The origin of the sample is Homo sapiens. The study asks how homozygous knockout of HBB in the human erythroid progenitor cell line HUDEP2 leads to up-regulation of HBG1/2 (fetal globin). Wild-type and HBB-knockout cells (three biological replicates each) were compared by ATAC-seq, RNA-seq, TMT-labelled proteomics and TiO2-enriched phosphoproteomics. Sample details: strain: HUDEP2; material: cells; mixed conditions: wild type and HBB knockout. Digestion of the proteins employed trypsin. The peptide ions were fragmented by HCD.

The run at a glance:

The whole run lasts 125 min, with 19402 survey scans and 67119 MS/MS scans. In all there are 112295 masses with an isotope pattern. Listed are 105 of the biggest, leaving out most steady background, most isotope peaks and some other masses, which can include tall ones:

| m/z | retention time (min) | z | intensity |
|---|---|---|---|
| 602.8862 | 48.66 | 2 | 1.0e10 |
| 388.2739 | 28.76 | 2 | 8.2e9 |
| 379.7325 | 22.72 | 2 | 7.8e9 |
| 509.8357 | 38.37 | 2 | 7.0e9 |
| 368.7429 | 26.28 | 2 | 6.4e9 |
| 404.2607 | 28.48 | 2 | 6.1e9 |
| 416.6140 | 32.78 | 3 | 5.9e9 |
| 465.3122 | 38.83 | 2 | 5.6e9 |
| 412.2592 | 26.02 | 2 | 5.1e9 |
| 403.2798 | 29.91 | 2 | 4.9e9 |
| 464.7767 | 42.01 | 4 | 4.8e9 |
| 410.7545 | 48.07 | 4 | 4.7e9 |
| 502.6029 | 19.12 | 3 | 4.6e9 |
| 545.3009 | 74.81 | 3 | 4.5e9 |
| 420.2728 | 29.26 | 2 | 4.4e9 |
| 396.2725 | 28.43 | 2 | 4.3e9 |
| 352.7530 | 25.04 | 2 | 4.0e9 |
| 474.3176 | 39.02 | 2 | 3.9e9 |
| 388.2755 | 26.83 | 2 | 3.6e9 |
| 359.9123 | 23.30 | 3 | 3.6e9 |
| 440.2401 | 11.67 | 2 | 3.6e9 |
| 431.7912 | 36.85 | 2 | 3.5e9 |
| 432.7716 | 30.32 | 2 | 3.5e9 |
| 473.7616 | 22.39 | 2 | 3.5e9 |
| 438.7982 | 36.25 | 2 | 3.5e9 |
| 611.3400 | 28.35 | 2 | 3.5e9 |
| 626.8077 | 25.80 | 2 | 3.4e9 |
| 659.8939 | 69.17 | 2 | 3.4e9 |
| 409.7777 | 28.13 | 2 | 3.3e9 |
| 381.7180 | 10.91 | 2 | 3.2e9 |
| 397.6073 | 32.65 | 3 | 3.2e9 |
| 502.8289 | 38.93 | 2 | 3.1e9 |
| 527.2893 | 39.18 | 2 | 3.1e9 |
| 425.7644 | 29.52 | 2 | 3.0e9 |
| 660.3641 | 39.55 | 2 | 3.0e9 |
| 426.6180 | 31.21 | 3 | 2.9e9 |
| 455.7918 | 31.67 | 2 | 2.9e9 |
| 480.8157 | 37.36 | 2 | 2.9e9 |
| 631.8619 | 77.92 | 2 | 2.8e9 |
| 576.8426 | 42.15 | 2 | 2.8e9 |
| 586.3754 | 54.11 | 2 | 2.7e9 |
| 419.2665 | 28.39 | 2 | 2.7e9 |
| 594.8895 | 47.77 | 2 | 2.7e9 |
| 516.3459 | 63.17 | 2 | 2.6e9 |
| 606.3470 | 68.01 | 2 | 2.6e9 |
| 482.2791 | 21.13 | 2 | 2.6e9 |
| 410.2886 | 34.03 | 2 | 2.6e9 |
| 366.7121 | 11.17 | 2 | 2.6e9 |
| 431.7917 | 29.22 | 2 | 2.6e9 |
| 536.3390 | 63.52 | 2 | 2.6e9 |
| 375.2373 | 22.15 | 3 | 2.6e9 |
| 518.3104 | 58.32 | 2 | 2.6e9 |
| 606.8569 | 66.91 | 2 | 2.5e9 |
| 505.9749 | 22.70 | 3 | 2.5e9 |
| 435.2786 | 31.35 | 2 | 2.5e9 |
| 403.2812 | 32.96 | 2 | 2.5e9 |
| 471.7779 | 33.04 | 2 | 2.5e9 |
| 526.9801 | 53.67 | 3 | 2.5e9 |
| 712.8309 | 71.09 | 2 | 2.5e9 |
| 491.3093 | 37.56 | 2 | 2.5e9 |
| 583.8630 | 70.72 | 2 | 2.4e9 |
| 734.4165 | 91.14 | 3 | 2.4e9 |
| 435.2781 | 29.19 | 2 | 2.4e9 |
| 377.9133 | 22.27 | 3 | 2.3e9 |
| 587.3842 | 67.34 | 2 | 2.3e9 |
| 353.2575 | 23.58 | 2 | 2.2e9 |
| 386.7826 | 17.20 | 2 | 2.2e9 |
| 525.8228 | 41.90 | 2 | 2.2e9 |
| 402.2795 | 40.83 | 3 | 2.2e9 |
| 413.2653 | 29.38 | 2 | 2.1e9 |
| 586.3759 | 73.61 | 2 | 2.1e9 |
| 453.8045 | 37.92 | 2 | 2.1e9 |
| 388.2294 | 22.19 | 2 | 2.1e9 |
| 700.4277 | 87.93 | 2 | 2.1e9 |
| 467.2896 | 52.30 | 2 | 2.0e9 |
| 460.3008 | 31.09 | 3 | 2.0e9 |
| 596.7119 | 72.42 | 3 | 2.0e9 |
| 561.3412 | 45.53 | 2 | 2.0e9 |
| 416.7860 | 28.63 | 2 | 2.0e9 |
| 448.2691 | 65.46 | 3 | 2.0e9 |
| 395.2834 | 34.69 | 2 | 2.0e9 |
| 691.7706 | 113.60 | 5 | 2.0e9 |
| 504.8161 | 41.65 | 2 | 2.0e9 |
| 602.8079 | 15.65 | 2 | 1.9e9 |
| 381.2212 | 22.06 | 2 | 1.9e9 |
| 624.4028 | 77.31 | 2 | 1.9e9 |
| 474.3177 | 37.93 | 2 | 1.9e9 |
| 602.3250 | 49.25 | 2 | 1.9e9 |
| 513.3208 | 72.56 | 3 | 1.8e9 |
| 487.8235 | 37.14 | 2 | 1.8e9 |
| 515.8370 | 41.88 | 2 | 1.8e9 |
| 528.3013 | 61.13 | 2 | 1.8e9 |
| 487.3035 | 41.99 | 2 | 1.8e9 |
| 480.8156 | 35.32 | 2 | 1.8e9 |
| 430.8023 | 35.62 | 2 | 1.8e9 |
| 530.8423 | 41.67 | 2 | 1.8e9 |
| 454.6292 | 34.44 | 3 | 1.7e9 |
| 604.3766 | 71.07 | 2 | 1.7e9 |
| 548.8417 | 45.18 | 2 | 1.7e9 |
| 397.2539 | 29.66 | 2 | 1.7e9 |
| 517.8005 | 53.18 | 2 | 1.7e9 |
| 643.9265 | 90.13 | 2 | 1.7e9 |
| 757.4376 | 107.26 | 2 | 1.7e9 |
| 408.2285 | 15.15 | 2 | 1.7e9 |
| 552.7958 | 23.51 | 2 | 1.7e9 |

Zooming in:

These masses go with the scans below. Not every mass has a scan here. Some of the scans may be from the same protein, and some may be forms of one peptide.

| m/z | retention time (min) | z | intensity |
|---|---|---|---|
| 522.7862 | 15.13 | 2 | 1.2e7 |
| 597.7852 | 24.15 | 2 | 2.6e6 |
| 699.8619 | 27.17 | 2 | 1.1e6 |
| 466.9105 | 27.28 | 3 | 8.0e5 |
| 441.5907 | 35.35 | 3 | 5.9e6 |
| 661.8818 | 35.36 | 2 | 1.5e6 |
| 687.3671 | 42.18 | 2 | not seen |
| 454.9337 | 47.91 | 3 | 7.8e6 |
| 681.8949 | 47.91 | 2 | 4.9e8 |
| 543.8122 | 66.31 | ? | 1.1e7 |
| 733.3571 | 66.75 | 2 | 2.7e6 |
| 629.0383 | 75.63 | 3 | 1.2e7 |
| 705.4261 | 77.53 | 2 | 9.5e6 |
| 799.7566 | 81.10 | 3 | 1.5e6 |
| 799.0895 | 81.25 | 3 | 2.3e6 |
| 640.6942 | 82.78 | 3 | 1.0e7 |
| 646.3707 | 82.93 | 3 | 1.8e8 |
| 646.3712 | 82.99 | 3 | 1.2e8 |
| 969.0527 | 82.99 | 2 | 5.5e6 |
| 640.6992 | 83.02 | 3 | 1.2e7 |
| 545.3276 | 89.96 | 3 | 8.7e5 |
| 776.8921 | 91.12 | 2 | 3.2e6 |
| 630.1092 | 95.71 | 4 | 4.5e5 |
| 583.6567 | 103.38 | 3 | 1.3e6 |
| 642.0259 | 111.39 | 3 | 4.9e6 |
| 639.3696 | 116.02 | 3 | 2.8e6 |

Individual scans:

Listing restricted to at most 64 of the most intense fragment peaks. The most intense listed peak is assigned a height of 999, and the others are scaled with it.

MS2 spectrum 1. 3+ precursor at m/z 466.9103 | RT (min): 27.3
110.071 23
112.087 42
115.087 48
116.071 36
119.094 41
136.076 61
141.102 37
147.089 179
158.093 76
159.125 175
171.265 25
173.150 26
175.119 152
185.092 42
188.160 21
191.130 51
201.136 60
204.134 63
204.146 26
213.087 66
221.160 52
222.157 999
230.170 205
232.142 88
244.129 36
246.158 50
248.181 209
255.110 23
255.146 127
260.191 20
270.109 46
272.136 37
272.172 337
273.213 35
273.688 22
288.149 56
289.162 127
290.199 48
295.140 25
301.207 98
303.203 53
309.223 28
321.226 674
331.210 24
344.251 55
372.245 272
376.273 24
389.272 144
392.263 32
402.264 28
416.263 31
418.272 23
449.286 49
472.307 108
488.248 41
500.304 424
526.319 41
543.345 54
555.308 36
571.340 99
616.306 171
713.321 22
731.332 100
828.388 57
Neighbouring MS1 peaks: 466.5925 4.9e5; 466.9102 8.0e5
What each peak is:
imm R-17 112.087
y1-17 158.093
y1 175.119
tag ion 230.170
y2-17 255.146
int. PDG 270.109
y2 272.172
a1 273.213
b1 301.207
a2 344.251
b2 372.245
a3 472.307
y4 488.248
b3 500.304
a4 543.345
b4 571.340
y6 616.306
y7-18 713.321
y7 731.332
y8 828.388
Likeliest peptide: (tmt)-AAQAPDGASEPR
Confidence: 0.99
Next best: none found
From: Breakpoint cluster region protein (BCR, P11274)

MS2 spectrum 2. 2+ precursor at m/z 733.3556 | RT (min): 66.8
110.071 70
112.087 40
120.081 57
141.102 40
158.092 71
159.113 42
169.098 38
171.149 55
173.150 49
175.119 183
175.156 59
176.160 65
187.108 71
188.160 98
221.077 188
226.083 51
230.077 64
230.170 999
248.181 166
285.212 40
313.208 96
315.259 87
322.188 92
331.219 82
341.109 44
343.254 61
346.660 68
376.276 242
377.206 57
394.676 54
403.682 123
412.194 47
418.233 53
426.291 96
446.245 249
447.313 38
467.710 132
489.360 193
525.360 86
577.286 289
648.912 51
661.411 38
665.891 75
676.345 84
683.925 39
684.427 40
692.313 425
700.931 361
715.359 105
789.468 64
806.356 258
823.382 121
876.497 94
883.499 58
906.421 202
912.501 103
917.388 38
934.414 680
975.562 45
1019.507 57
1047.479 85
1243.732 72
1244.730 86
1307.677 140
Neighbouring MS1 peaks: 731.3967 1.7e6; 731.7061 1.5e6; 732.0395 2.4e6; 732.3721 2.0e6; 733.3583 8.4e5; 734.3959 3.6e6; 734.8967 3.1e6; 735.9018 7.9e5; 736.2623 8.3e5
What each peak is:
y2 221.077
tag ion 230.170
b1 331.219
b2 446.245
b3 577.286
b4 692.313
b5 806.356
a6 906.421
b6-17 917.388
b6 934.414
Likeliest peptide: (tmt)-TDMDNQIVVSD
Confidence: 0.99
Next best: none found
From: T-complex protein 1 subunit delta (CCT4, P50991)

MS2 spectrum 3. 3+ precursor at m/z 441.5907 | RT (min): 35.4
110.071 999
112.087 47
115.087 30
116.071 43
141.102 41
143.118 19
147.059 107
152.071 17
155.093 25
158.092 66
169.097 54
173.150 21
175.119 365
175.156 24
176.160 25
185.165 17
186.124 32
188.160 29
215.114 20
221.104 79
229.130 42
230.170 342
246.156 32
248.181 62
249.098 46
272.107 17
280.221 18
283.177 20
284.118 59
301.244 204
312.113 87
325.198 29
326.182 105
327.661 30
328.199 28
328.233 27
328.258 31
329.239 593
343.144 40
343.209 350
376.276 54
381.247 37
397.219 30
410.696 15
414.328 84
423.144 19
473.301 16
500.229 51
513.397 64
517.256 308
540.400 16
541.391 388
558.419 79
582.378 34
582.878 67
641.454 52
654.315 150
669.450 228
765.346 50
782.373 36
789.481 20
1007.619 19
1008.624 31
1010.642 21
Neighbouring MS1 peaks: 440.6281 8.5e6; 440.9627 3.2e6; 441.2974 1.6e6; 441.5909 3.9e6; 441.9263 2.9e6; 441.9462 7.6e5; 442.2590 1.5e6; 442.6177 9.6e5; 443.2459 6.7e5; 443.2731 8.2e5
What each peak is:
imm H 110.071
imm R-17 112.087
int. PA-28 141.102
y1-17 158.092
int. PA 169.097
y1 175.119
y2-17 229.130
tag ion 230.170
y2 246.156
int. C[+71.0371]P 272.107
int. HC[+71.0371]-28 284.118
a1 301.244
int. HC[+71.0371] 312.113
y3-18 325.198
y3-17 326.182
y5(2+) 327.661
b1 329.239
int. C[+71.0371]PA 343.144
y3 343.209
a2 414.328
y4-17 500.229
a3 513.397
y4 517.256
b3 541.391
a4 641.454
y5 654.315
b4 669.450
y6-17 765.346
y6 782.373
b5-17 789.481
Likeliest peptide: [+229.1629]-VLVQHC[+71.0371]PAR
Confidence: 0.90
Next best: none found
From: Lysine-specific demethylase 2A (KDM2A, Q9Y2K7)

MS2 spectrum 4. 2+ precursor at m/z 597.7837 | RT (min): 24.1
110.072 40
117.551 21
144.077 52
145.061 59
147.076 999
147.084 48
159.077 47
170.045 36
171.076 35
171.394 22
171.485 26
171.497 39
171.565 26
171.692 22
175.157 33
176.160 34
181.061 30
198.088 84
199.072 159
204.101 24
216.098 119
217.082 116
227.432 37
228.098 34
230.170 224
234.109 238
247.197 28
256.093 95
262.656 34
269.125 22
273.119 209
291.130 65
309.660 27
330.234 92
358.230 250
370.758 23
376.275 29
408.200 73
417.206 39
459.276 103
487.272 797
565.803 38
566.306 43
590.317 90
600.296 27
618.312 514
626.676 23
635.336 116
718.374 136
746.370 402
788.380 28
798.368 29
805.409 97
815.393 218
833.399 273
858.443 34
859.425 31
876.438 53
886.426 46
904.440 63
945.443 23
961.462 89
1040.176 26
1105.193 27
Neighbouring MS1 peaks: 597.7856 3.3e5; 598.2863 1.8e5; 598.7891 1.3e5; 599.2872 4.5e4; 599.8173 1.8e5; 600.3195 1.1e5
What each peak is:
int. GS 145.061
y1 147.076
int. SA 159.077
y2-18 216.098
y2-17 217.082
tag ion 230.170
y2 234.109
y3-18 273.119
y3 291.130
a1 330.234
b1 358.230
a2 459.276
b2 487.272
a3 590.317
b3-18 600.296
b3 618.312
a4 718.374
b4 746.370
a5 805.409
b5-18 815.393
b5 833.399
b6-18 886.426
b6 904.440
b7 961.462
Likeliest peptide: (tmt)-QEMQSAGSQ
Confidence: 0.99
Next best: none found
From: Heterogeneous nuclear ribonucleoprotein A3 (HNRNPA3, P51991)

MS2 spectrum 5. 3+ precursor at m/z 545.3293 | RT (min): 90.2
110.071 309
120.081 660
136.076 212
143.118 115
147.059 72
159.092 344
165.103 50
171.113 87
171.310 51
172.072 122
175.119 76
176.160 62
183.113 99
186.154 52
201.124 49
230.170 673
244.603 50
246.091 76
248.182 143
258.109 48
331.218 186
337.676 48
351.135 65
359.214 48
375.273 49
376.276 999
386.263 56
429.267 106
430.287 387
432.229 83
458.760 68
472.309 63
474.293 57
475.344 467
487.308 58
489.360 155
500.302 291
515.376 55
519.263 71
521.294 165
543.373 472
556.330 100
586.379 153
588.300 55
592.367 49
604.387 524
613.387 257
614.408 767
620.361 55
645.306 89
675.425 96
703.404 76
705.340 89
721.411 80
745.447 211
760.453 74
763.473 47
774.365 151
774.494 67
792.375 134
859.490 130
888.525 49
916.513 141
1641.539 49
What each peak is:
int. GI-28 143.118
int. GI 171.113
int. NG 172.072
tag ion 230.170
int. MN 246.091
b1 331.218
y1 376.276
b2 430.287
y2 475.344
a3 515.376
b3 543.373
y3-18 586.379
y3 604.387
b4 614.408
b5 745.447
y5 774.494
b6 859.490
b7 916.513
Likeliest peptide: (tmt)-TVIAMNGIEVK(tmt) at M+1
Confidence: 0.99
Next best: none found
From: Breakpoint cluster region protein (BCR, P11274)

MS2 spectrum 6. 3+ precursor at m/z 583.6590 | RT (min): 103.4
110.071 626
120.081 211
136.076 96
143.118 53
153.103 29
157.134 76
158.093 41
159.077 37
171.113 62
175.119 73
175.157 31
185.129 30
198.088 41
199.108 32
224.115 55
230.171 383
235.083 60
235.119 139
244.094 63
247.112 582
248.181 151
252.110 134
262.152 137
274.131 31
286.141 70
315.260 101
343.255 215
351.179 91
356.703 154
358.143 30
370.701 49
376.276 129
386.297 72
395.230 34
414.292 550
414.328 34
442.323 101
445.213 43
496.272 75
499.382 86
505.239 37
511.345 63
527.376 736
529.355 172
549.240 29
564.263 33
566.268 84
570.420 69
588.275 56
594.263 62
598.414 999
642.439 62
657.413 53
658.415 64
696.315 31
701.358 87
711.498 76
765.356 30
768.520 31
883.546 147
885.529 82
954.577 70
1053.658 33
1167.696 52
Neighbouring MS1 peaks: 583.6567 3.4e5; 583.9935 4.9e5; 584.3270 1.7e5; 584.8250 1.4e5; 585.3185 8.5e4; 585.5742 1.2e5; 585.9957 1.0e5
What each peak is:
imm H 110.071
int. LG-28 143.118
int. AI-28 157.134
int. LG 171.113
int. AI 185.129
int. PT 199.108
int. NH-28 224.115
tag ion 230.171
int. HP 235.119
int. GDA 244.094
y2 247.112
int. NH 252.110
int. LGD 286.141
a1 315.260
b1 343.255
int. VNH 351.179
a2 386.297
b2 414.292
y4 445.213
a3 499.382
b3 527.376
y5-18 564.263
a4 570.420
b4 598.414
y6 696.315
b5 711.498
b6 768.520
b7 883.546
b8 954.577
b9 1053.658
b10 1167.696
Likeliest peptide: (tmt)-LAIALGDAVNHPTPM
Confidence: 0.99
Next best: none found
From: Cytokine-like nuclear factor N-PAC (GLYR1, Q49A26)

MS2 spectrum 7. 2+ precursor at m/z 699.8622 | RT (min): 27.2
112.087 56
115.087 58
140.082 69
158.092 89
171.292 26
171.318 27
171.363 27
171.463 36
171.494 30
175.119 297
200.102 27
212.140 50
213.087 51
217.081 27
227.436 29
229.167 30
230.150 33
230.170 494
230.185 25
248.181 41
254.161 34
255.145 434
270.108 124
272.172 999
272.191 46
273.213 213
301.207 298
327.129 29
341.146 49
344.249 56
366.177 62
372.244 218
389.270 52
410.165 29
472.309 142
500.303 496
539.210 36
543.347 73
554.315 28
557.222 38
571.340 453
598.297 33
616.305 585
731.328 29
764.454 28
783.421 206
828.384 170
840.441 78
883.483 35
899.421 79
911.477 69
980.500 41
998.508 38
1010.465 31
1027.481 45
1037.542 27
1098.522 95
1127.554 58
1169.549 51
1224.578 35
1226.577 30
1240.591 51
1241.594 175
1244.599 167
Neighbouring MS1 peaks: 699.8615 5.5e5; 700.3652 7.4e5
Same neutral mass as scan 1, in a different charge state and at about the same time. Shared peaks include scan 1's b2, b3, b4, y1, y2, y6, y7 and y8.
What each peak is:
imm R-17 112.087
y1-17 158.092
y1 175.119
int. AQ 200.102
int. PD 213.087
int. SE 217.081
tag ion 230.170
y2-18 254.161
y2-17 255.145
int. PDG 270.108
y2 272.172
a1 273.213
b1 301.207
int. APDG 341.146
a2 344.249
b2 372.244
a3 472.309
b3 500.303
a4 543.347
b4-17 554.315
int. PDGASE 557.222
b4 571.340
y6-18 598.297
y6 616.305
y7 731.328
b6 783.421
y8 828.384
b7 840.441
a8 883.483
y9 899.421
b8 911.477
b9-18 980.500
b9 998.508
y10 1027.481
y11 1098.522
b10 1127.554
Likeliest peptide: (tmt)-AAQAPDGASEPR
Confidence: 0.99
Next best: none found
From: Breakpoint cluster region protein (BCR, P11274)

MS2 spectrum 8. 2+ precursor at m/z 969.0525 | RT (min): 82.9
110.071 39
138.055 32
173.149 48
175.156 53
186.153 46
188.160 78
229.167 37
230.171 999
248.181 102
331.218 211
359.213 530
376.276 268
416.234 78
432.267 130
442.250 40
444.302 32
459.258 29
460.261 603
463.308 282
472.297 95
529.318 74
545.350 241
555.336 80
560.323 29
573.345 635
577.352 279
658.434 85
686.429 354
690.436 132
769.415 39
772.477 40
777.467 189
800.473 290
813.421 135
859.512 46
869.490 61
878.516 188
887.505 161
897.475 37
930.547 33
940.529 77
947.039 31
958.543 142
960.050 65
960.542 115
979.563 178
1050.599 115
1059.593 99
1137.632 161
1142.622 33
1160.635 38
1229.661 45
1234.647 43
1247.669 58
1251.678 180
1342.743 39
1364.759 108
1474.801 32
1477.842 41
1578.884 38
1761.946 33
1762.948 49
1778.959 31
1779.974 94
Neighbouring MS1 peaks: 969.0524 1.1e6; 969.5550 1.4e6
What each peak is:
tag ion 230.171
a1 331.218
b1 359.213
y1 376.276
a2 432.267
b2-18 442.250
b2 460.261
y2 463.308
a3 545.350
b3-18 555.336
y3-17 560.323
b3 573.345
y3 577.352
a4 658.434
b4 686.429
y4 690.436
a5 772.477
y5 777.467
b5 800.473
a6 859.512
b6-18 869.490
y6 878.516
b6 887.505
a7 930.547
b7-18 940.529
b7 958.543
p-18(2+) 960.050
p-17(2+) 960.542
y7 979.563
y8 1050.599
b8 1059.593
y9 1137.632
b9-18 1142.622
b9 1160.635
b10-18 1229.661
y10-17 1234.647
b10 1247.669
y10 1251.678
b11-18 1342.743
y11 1364.759
b12 1474.801
y12 1477.842
y13 1578.884
Likeliest peptide: (tmt)-ETLLNSATTSLNSK(tmt)
Confidence: 0.99
Next best: none found
From: T-complex protein 1 subunit delta (CCT4, P50991)

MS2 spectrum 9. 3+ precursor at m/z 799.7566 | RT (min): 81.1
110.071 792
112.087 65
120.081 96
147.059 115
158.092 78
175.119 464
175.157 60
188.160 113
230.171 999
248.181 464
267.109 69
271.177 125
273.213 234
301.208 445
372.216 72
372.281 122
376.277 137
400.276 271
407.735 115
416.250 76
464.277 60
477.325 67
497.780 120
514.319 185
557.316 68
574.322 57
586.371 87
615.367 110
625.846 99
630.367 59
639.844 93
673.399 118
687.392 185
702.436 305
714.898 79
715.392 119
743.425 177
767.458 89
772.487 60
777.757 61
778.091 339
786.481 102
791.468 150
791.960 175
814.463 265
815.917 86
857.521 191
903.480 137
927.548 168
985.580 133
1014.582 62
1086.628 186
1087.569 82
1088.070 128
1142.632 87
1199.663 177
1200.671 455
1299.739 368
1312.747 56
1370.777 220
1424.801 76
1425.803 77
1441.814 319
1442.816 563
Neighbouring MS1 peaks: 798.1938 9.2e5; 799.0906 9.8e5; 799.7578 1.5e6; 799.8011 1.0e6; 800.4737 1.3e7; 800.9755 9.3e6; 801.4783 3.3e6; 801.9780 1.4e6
What each peak is:
imm R-17 112.087
tag ion 230.171
y1 376.277
b1 416.250
y2 477.325
b3 574.322
y4 702.436
p-64(3+) 777.757
p-64(3+) isotope 778.091
b6 903.480
Likeliest peptide: [+229.1629]-WGTLTDC[+71.0371]VVM[+15.9949]RDPQTK[+229.1629] at M+2
Confidence: 0.80
Next best: none found
From: Heterogeneous nuclear ribonucleoprotein A3 (HNRNPA3, P51991), if the peptide is right

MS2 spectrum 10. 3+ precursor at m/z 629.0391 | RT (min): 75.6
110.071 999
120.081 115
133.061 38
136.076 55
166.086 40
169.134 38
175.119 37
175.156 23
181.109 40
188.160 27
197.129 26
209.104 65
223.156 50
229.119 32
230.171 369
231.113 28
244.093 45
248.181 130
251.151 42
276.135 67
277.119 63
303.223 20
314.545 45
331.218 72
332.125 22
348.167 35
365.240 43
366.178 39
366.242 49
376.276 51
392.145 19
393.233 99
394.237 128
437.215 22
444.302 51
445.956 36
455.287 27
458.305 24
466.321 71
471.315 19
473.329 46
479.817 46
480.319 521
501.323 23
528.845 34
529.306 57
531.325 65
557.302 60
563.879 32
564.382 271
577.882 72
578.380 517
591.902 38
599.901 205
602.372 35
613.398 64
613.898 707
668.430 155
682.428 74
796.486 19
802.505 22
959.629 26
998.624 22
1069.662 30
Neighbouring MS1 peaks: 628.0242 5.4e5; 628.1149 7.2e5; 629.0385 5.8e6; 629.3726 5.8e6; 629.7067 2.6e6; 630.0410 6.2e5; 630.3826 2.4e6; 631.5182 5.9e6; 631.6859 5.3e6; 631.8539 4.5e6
What each peak is:
imm H 110.071
imm F 120.081
y1 166.086
int. PV-28 169.134
int. AH-28 181.109
int. PV 197.129
int. AH 209.104
int. HI-28 223.156
int. ID 229.119
tag ion 230.171
int. DQ 244.093
int. HI 251.151
y2-18 276.135
y2-17 277.119
a1 303.223
b1 331.218
int. HID 366.178
y3-17 392.145
int. AHID 437.215
b2 444.302
b5-18(2+) 471.315
a3 473.329
b5(2+) 480.319
b3 501.323
b6(2+) 528.845
b7(2+) 578.380
b4 602.372
b8(2+) 613.898
b9(2+) 682.428
b11(2+) 796.486
b5 959.629
Likeliest peptide: (tmt)-TIGTK(tmt)PVAHIDQF
Confidence: 0.99
Next best: none found
From: T-complex protein 1 subunit delta (CCT4, P50991)

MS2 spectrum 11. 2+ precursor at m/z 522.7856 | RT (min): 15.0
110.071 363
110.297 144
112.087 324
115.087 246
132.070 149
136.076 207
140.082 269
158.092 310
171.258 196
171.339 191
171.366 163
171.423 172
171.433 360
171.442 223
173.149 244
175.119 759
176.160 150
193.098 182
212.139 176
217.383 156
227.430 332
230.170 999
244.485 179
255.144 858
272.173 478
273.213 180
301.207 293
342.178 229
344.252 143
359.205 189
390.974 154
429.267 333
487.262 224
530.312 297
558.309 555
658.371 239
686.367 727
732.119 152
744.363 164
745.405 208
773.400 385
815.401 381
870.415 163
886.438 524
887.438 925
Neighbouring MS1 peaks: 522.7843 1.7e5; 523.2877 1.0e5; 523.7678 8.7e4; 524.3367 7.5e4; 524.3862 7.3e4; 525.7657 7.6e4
What each peak is:
imm R-17 112.087
y1-17 158.092
y1 175.119
tag ion 230.170
y2-17 255.144
y2 272.173
a1 273.213
b1 301.207
y3-17 342.178
y3 359.205
b2 429.267
y4 487.262
a3 530.312
b3 558.309
a4 658.371
b4 686.367
y6 744.363
a5 745.405
b5 773.400
Likeliest peptide: (tmt)-AQEQSPR
Confidence: 0.99
Next best: none found
From: Cytokine-like nuclear factor N-PAC (GLYR1, Q49A26)

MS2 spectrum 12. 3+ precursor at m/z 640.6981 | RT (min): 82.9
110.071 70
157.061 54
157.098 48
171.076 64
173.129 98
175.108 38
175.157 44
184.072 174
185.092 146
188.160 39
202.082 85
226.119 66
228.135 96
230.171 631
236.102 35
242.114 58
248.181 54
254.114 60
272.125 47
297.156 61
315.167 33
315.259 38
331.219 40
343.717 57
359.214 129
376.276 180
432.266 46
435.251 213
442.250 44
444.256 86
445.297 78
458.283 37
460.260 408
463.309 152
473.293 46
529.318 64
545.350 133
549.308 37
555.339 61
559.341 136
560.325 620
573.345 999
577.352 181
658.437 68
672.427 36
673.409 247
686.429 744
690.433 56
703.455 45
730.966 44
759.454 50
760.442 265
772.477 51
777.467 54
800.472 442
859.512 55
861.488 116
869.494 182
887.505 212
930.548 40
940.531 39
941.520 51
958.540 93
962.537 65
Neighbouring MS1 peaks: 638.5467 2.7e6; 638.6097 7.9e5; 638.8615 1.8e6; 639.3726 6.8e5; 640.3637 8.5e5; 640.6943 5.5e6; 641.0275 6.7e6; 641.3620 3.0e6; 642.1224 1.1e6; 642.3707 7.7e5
What each peak is: nothing assigned
Likeliest peptide: no confident match

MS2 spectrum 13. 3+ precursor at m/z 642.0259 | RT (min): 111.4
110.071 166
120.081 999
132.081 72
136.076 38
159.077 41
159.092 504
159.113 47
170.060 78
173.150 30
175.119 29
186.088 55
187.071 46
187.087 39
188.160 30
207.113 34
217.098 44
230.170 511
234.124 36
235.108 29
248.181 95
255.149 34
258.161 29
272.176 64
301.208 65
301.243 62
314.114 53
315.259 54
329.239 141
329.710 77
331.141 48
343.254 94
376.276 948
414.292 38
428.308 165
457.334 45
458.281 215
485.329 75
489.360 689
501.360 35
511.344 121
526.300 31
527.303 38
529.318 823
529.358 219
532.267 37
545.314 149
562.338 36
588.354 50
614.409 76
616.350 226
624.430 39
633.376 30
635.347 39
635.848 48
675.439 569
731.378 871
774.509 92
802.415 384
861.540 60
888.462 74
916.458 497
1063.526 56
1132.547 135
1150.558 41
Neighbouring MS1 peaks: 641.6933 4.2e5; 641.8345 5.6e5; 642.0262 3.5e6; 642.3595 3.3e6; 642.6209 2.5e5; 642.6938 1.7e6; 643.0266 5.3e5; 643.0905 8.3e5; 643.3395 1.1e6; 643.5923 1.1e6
What each peak is:
imm F 120.081
int. SA 159.077
imm W 159.092
int. AN 186.088
int. AD 187.071
int. FS-28 207.113
int. FS-18 217.098
tag ion 230.170
int. FS 235.108
a1 315.259
y3-17(2+) 329.710
b1 343.254
y1 376.276
b2 458.281
y2 489.360
b3-18 527.303
b3 545.314
a4 588.354
b4 616.350
y3 675.439
b5 731.378
y4 774.509
b6 802.415
y5 861.540
a7 888.462
b7 916.458
b8 1063.526
b9-18 1132.547
b9 1150.558
Likeliest peptide: (tmt)-LDSADANFSVWIK(tmt)
Confidence: 0.99
Next best: none found
From: Isoform 2 of Protein SGT1 homolog (SUGT1, Q9Y2Z0-2)

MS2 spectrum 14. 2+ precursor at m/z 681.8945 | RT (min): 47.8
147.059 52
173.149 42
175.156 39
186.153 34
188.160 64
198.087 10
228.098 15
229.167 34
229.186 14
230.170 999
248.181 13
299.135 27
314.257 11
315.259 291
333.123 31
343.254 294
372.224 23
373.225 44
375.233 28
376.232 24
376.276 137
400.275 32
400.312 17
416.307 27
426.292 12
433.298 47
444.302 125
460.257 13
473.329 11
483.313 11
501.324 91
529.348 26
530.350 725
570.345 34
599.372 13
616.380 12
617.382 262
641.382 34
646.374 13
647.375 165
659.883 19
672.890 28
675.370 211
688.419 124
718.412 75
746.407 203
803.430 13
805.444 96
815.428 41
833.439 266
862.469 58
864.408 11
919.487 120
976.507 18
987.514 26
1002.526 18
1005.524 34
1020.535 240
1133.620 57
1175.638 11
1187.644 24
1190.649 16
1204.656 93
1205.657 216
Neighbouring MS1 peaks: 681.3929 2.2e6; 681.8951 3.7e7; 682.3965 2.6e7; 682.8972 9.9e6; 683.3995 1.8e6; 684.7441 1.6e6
What each peak is:
tag ion 230.170
a1 315.259
int. TGC[+71.0371] 333.123
b1 343.254
y1 376.276
a2 416.307
b2-18 426.292
y2 433.298
b2 444.302
a3 473.329
b3-18 483.313
b3 501.324
y3 530.350
y4-18 599.372
y4 617.382
a4 647.375
p-18(2+) 672.890
b4 675.370
y5 688.419
a5 718.412
b5 746.407
a6 805.444
b6-18 815.428
b6 833.439
y6 862.469
y7 919.487
b8 987.514
y8-18 1002.526
y8 1020.535
Likeliest peptide: [+229.1629]-ITGC[+71.0371]ASPGK[+229.1629]
Confidence: 0.90
Next best: none found
From: T-complex protein 1 subunit delta (CCT4, P50991)

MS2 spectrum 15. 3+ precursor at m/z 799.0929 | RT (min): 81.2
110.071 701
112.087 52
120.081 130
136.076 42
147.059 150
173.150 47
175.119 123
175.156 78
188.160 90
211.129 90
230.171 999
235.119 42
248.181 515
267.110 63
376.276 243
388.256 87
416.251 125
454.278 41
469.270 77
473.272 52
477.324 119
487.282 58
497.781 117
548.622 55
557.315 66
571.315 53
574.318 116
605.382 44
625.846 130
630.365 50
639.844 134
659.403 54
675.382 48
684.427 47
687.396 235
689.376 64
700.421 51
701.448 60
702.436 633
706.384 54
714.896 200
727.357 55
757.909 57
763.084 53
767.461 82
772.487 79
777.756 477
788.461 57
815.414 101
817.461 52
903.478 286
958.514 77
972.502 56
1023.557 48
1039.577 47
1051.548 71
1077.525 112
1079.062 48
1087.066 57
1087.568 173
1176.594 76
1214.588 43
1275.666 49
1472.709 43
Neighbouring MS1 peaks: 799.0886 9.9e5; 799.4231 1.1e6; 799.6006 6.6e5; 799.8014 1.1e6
What each peak is:
imm R-17 112.087
tag ion 230.171
y1 376.276
a1 388.256
b1 416.251
b2 473.272
y2 477.324
y6(2+) 487.282
b3 574.318
y3 605.382
y4-18 684.427
y4 702.436
p-64(3+) 777.756
y5 817.461
b6 903.478
b7 1077.525
b8 1176.594
b9 1275.666
Likeliest peptide: [+229.1629]-WGTLTDC[+71.0371]VVM[+15.9949]RDPQTK[+229.1629]
Confidence: 0.90
Next best: none found
From: Heterogeneous nuclear ribonucleoprotein A3 (HNRNPA3, P51991)

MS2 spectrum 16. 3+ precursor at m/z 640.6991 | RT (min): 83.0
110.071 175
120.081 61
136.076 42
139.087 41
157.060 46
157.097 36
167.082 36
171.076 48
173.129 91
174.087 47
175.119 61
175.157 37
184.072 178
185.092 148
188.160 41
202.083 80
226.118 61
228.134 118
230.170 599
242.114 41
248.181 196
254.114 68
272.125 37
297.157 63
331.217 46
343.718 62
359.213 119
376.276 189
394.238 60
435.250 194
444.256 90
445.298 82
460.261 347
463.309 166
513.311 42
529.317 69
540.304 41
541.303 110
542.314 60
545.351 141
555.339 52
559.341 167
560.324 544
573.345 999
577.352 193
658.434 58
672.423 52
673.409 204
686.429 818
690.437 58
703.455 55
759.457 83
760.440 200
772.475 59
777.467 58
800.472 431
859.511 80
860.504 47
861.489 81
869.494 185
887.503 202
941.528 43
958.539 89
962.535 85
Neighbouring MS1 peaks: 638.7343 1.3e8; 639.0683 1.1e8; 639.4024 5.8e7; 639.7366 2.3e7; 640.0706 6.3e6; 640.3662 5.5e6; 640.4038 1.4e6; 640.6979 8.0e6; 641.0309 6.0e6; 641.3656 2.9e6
What each peak is: nothing assigned
Likeliest peptide: no reliable match

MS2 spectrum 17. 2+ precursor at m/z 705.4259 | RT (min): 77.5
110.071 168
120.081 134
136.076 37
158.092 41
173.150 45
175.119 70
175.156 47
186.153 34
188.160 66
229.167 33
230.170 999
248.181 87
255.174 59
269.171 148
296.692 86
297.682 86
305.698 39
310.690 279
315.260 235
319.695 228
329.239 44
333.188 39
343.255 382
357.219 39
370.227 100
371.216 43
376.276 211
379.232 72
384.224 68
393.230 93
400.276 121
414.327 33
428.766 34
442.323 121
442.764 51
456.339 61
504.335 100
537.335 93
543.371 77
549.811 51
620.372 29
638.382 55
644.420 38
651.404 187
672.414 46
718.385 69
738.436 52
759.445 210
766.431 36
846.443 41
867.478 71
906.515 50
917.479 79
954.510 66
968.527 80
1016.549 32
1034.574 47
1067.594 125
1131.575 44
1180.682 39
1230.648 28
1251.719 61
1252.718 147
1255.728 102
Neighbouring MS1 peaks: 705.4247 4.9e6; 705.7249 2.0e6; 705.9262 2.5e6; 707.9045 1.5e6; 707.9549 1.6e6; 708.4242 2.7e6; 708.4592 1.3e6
What each peak is:
imm F 120.081
tag ion 230.170
a1 315.260
b1 343.255
y1 376.276
b2 456.339
y2 504.335
b3 543.371
a4 644.420
y3 651.404
b4 672.414
y4 738.436
b5 759.445
y5 867.478
b6 906.515
y6 954.510
b7 1034.574
y7 1067.594
Likeliest peptide: (tmt)-IISESFQK(tmt)
Confidence: 0.99
Next best: none found
From: T-complex protein 1 subunit delta (CCT4, P50991)

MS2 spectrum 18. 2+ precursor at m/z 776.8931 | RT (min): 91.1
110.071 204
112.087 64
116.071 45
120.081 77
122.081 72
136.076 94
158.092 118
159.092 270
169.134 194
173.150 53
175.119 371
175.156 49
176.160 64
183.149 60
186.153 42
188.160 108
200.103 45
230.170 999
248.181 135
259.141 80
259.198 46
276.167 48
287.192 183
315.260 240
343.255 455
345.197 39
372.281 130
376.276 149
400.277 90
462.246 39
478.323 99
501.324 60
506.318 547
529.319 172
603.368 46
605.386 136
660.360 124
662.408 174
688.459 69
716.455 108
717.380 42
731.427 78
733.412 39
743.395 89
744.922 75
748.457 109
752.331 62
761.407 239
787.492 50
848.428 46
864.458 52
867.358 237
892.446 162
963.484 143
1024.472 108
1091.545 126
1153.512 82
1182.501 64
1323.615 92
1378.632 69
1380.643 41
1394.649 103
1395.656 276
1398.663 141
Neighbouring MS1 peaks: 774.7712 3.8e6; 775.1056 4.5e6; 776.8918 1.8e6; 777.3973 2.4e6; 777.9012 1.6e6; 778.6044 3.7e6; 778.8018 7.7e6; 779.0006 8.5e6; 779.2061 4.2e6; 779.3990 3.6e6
What each peak is:
imm R-17 112.087
y1-17 158.092
imm W 159.092
y1 175.119
tag ion 230.170
y2-17 259.141
a1 259.198
y2 276.167
b1 287.192
a2 372.281
b2 400.277
y3 462.246
a3 501.324
b3 529.319
b4 660.360
a5 733.412
b5-18 743.395
b5 761.407
a6 864.458
b6 892.446
b7 963.484
y8 1024.472
b8 1091.545
y9 1153.512
Likeliest peptide: (tmt)-GIEMTMAQWTR
Confidence: 0.99
Next best: none found
From: Lysine-specific demethylase 2A (KDM2A, Q9Y2K7)
Likely co-fragmented peptide: (tmt)-DEYDDLSDLNAVQMESVR (3+), giving b4 752.331, y7 848.428, b5 867.358, b8 1182.501

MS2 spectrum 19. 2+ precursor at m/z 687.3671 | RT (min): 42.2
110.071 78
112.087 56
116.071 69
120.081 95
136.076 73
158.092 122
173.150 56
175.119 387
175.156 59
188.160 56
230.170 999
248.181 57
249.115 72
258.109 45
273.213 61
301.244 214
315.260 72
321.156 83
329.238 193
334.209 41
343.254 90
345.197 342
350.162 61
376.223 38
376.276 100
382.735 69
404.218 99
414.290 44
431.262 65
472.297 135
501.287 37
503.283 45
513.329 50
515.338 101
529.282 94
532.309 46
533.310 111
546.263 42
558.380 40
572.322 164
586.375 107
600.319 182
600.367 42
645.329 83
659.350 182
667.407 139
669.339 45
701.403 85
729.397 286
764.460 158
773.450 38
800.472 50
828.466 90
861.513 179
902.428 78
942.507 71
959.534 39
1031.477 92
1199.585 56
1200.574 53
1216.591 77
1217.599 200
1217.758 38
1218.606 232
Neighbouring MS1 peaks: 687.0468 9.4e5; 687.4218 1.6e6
What each peak is:
imm R-17 112.087
y1-17 158.092
y1 175.119
tag ion 230.170
a1 315.260
b1 343.254
b2 472.297
y4 546.263
y5 645.329
a4 701.403
b4 729.397
a5 800.472
b5 828.466
y7 902.428
b6 942.507
y8 1031.477
Likeliest peptide: (tmt)-LEQEVNQER
Confidence: 0.99
Next best: none found
From: Breakpoint cluster region protein (BCR, P11274)

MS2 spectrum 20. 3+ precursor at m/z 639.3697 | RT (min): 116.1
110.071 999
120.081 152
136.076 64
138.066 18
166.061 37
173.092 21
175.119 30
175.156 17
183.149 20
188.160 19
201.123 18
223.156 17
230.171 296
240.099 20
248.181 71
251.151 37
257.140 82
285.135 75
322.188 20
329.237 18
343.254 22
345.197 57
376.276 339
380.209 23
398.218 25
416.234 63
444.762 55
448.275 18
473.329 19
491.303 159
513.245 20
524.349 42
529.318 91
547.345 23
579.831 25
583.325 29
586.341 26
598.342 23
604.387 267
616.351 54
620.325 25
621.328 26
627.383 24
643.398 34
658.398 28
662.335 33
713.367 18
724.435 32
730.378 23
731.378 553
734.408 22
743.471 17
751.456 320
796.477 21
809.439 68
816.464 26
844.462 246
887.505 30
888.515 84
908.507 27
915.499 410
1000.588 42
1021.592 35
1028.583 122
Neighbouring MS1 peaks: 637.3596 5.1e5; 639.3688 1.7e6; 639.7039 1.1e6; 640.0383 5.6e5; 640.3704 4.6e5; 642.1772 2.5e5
What each peak is:
imm H 110.071
imm F 120.081
int. LS 201.123
int. LH-28 223.156
tag ion 230.171
int. LH 251.151
int. HF-28 257.140
int. HF 285.135
int. ALH 322.188
b1 345.197
y1 376.276
int. LHF 398.218
b2 416.234
y5(2+) 444.762
y2 491.303
int. HFLN(deam) 513.245
b3 529.318
b9(2+) 583.325
b4-18 598.342
y3 604.387
b4 616.351
b5-18 713.367
b5 731.378
y4 751.456
a6 816.464
b6 844.462
a7 887.505
y5 888.515
b7 915.499
a8 1000.588
b8 1028.583
Likeliest peptide: (tmt)-DALSDLALHFLN(deam)K(tmt)
Confidence: 0.99
Next best: none found
From: T-complex protein 1 subunit delta (CCT4, P50991)

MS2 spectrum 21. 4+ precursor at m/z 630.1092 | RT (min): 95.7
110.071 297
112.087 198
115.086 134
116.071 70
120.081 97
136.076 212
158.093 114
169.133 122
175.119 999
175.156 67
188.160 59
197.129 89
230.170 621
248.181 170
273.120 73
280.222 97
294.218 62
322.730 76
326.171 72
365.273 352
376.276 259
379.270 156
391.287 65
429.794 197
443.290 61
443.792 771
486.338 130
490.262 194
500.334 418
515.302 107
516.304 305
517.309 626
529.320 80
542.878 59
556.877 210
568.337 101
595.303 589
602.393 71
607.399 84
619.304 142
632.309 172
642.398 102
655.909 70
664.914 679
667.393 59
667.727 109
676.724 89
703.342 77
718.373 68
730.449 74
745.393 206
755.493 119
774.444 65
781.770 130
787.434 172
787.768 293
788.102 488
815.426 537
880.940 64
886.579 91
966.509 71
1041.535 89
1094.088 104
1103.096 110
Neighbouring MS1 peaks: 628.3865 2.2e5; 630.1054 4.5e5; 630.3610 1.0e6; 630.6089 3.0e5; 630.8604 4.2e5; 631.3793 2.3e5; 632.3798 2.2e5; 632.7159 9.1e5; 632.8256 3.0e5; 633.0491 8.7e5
What each peak is:
imm R-17 112.087
y1-17 158.093
int. PV-28 169.133
y1 175.119
int. PV 197.129
tag ion 230.170
y2-17 273.120
b1(2+) 294.218
b2(2+) 322.730
int. PVE 326.171
b3(2+) 379.270
b4(2+) 443.792
y4 490.262
b5(2+) 500.334
b6(2+) 556.877
b11(3+) 568.337
y10(2+) 595.303
b7(2+) 607.399
y5 619.304
b8-18(2+) 655.909
b8(2+) 664.914
b14(3+) 676.724
y12(2+) 703.342
y6 718.373
b17(3+) 781.770
y7 815.426
y15(2+) 880.940
b4 886.579
y9-17 1041.535
Likeliest peptide: (tmt)-K(tmt)GIEILTDMSRPVELSDR
Confidence: 0.99
Next best: none found
From: T-complex protein 1 subunit delta (CCT4, P50991)

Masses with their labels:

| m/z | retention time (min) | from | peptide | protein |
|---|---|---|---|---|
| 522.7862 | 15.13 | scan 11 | (tmt)-AQEQSPR | GLYR1 |
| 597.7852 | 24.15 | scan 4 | (tmt)-QEMQSAGSQ | HNRNPA3 |
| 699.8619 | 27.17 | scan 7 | (tmt)-AAQAPDGASEPR | BCR |
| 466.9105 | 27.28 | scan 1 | (tmt)-AAQAPDGASEPR | BCR |
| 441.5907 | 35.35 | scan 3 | [+229.1629]-VLVQHC[+71.0371]PAR | KDM2A |
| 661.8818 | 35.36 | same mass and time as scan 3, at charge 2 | [+229.1629]-VLVQHC[+71.0371]PAR | KDM2A |
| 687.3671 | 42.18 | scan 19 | (tmt)-LEQEVNQER | BCR |
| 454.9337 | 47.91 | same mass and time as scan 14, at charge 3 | [+229.1629]-ITGC[+71.0371]ASPGK[+229.1629] | CCT4 |
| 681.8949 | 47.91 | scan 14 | [+229.1629]-ITGC[+71.0371]ASPGK[+229.1629] | CCT4 |
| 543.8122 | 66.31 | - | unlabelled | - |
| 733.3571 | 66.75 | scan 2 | (tmt)-TDMDNQIVVSD | CCT4 |
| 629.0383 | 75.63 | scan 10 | (tmt)-TIGTK(tmt)PVAHIDQF | CCT4 |
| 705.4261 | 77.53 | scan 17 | (tmt)-IISESFQK(tmt) | CCT4 |
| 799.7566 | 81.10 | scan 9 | [+229.1629]-WGTLTDC[+71.0371]VVM[+15.9949]RDPQTK[+229.1629] at M+2 (uncertain) | HNRNPA3, if the peptide is right |
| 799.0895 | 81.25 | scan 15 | [+229.1629]-WGTLTDC[+71.0371]VVM[+15.9949]RDPQTK[+229.1629] | HNRNPA3 |
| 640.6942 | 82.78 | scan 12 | unlabelled | - |
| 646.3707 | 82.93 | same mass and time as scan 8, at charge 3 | (tmt)-ETLLNSATTSLNSK(tmt) | CCT4 |
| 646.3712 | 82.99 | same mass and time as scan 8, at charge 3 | (tmt)-ETLLNSATTSLNSK(tmt) | CCT4 |
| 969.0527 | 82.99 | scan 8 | (tmt)-ETLLNSATTSLNSK(tmt) | CCT4 |
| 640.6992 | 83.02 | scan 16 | unlabelled | - |
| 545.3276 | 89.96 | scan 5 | (tmt)-TVIAMNGIEVK(tmt) at M+1 | BCR |
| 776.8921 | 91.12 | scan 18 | (tmt)-GIEMTMAQWTR | KDM2A |
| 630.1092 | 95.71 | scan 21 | (tmt)-K(tmt)GIEILTDMSRPVELSDR | CCT4 |
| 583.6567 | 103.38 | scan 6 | (tmt)-LAIALGDAVNHPTPM | GLYR1 |
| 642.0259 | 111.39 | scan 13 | (tmt)-LDSADANFSVWIK(tmt) | SUGT1 |
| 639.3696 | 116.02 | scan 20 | (tmt)-DALSDLALHFLN(deam)K(tmt) | CCT4 |

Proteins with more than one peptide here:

- Scans 1, 5, 7 and 19: 3 peptides of Breakpoint cluster region protein (BCR, P11274). These scans cover residues 45-53, 80-91 and 1018-1028 of its 1271 residues.
- Scans 2, 8, 10, 14, 17, 20 and 21: 7 peptides of T-complex protein 1 subunit delta (CCT4, P50991). These scans cover residues 132-139, 143-174, 258-268, 307-319, 339-351 and 376-384 of its 539 residues.
- Scans 3 and 18: 2 peptides of Lysine-specific demethylase 2A (KDM2A, Q9Y2K7). These scans cover residues 118-128 and 835-843 of its 1162 residues.
- Scans 4 and 15: 2 peptides of Heterogeneous nuclear ribonucleoprotein A3 (HNRNPA3, P51991). These scans cover residues 58-73 and 205-213 of its 378 residues. Scan 9 may belong here too.
- Scans 6 and 11: 2 peptides of Cytokine-like nuclear factor N-PAC (GLYR1, Q49A26). These scans cover residues 163-169 and 509-523 of its 553 residues.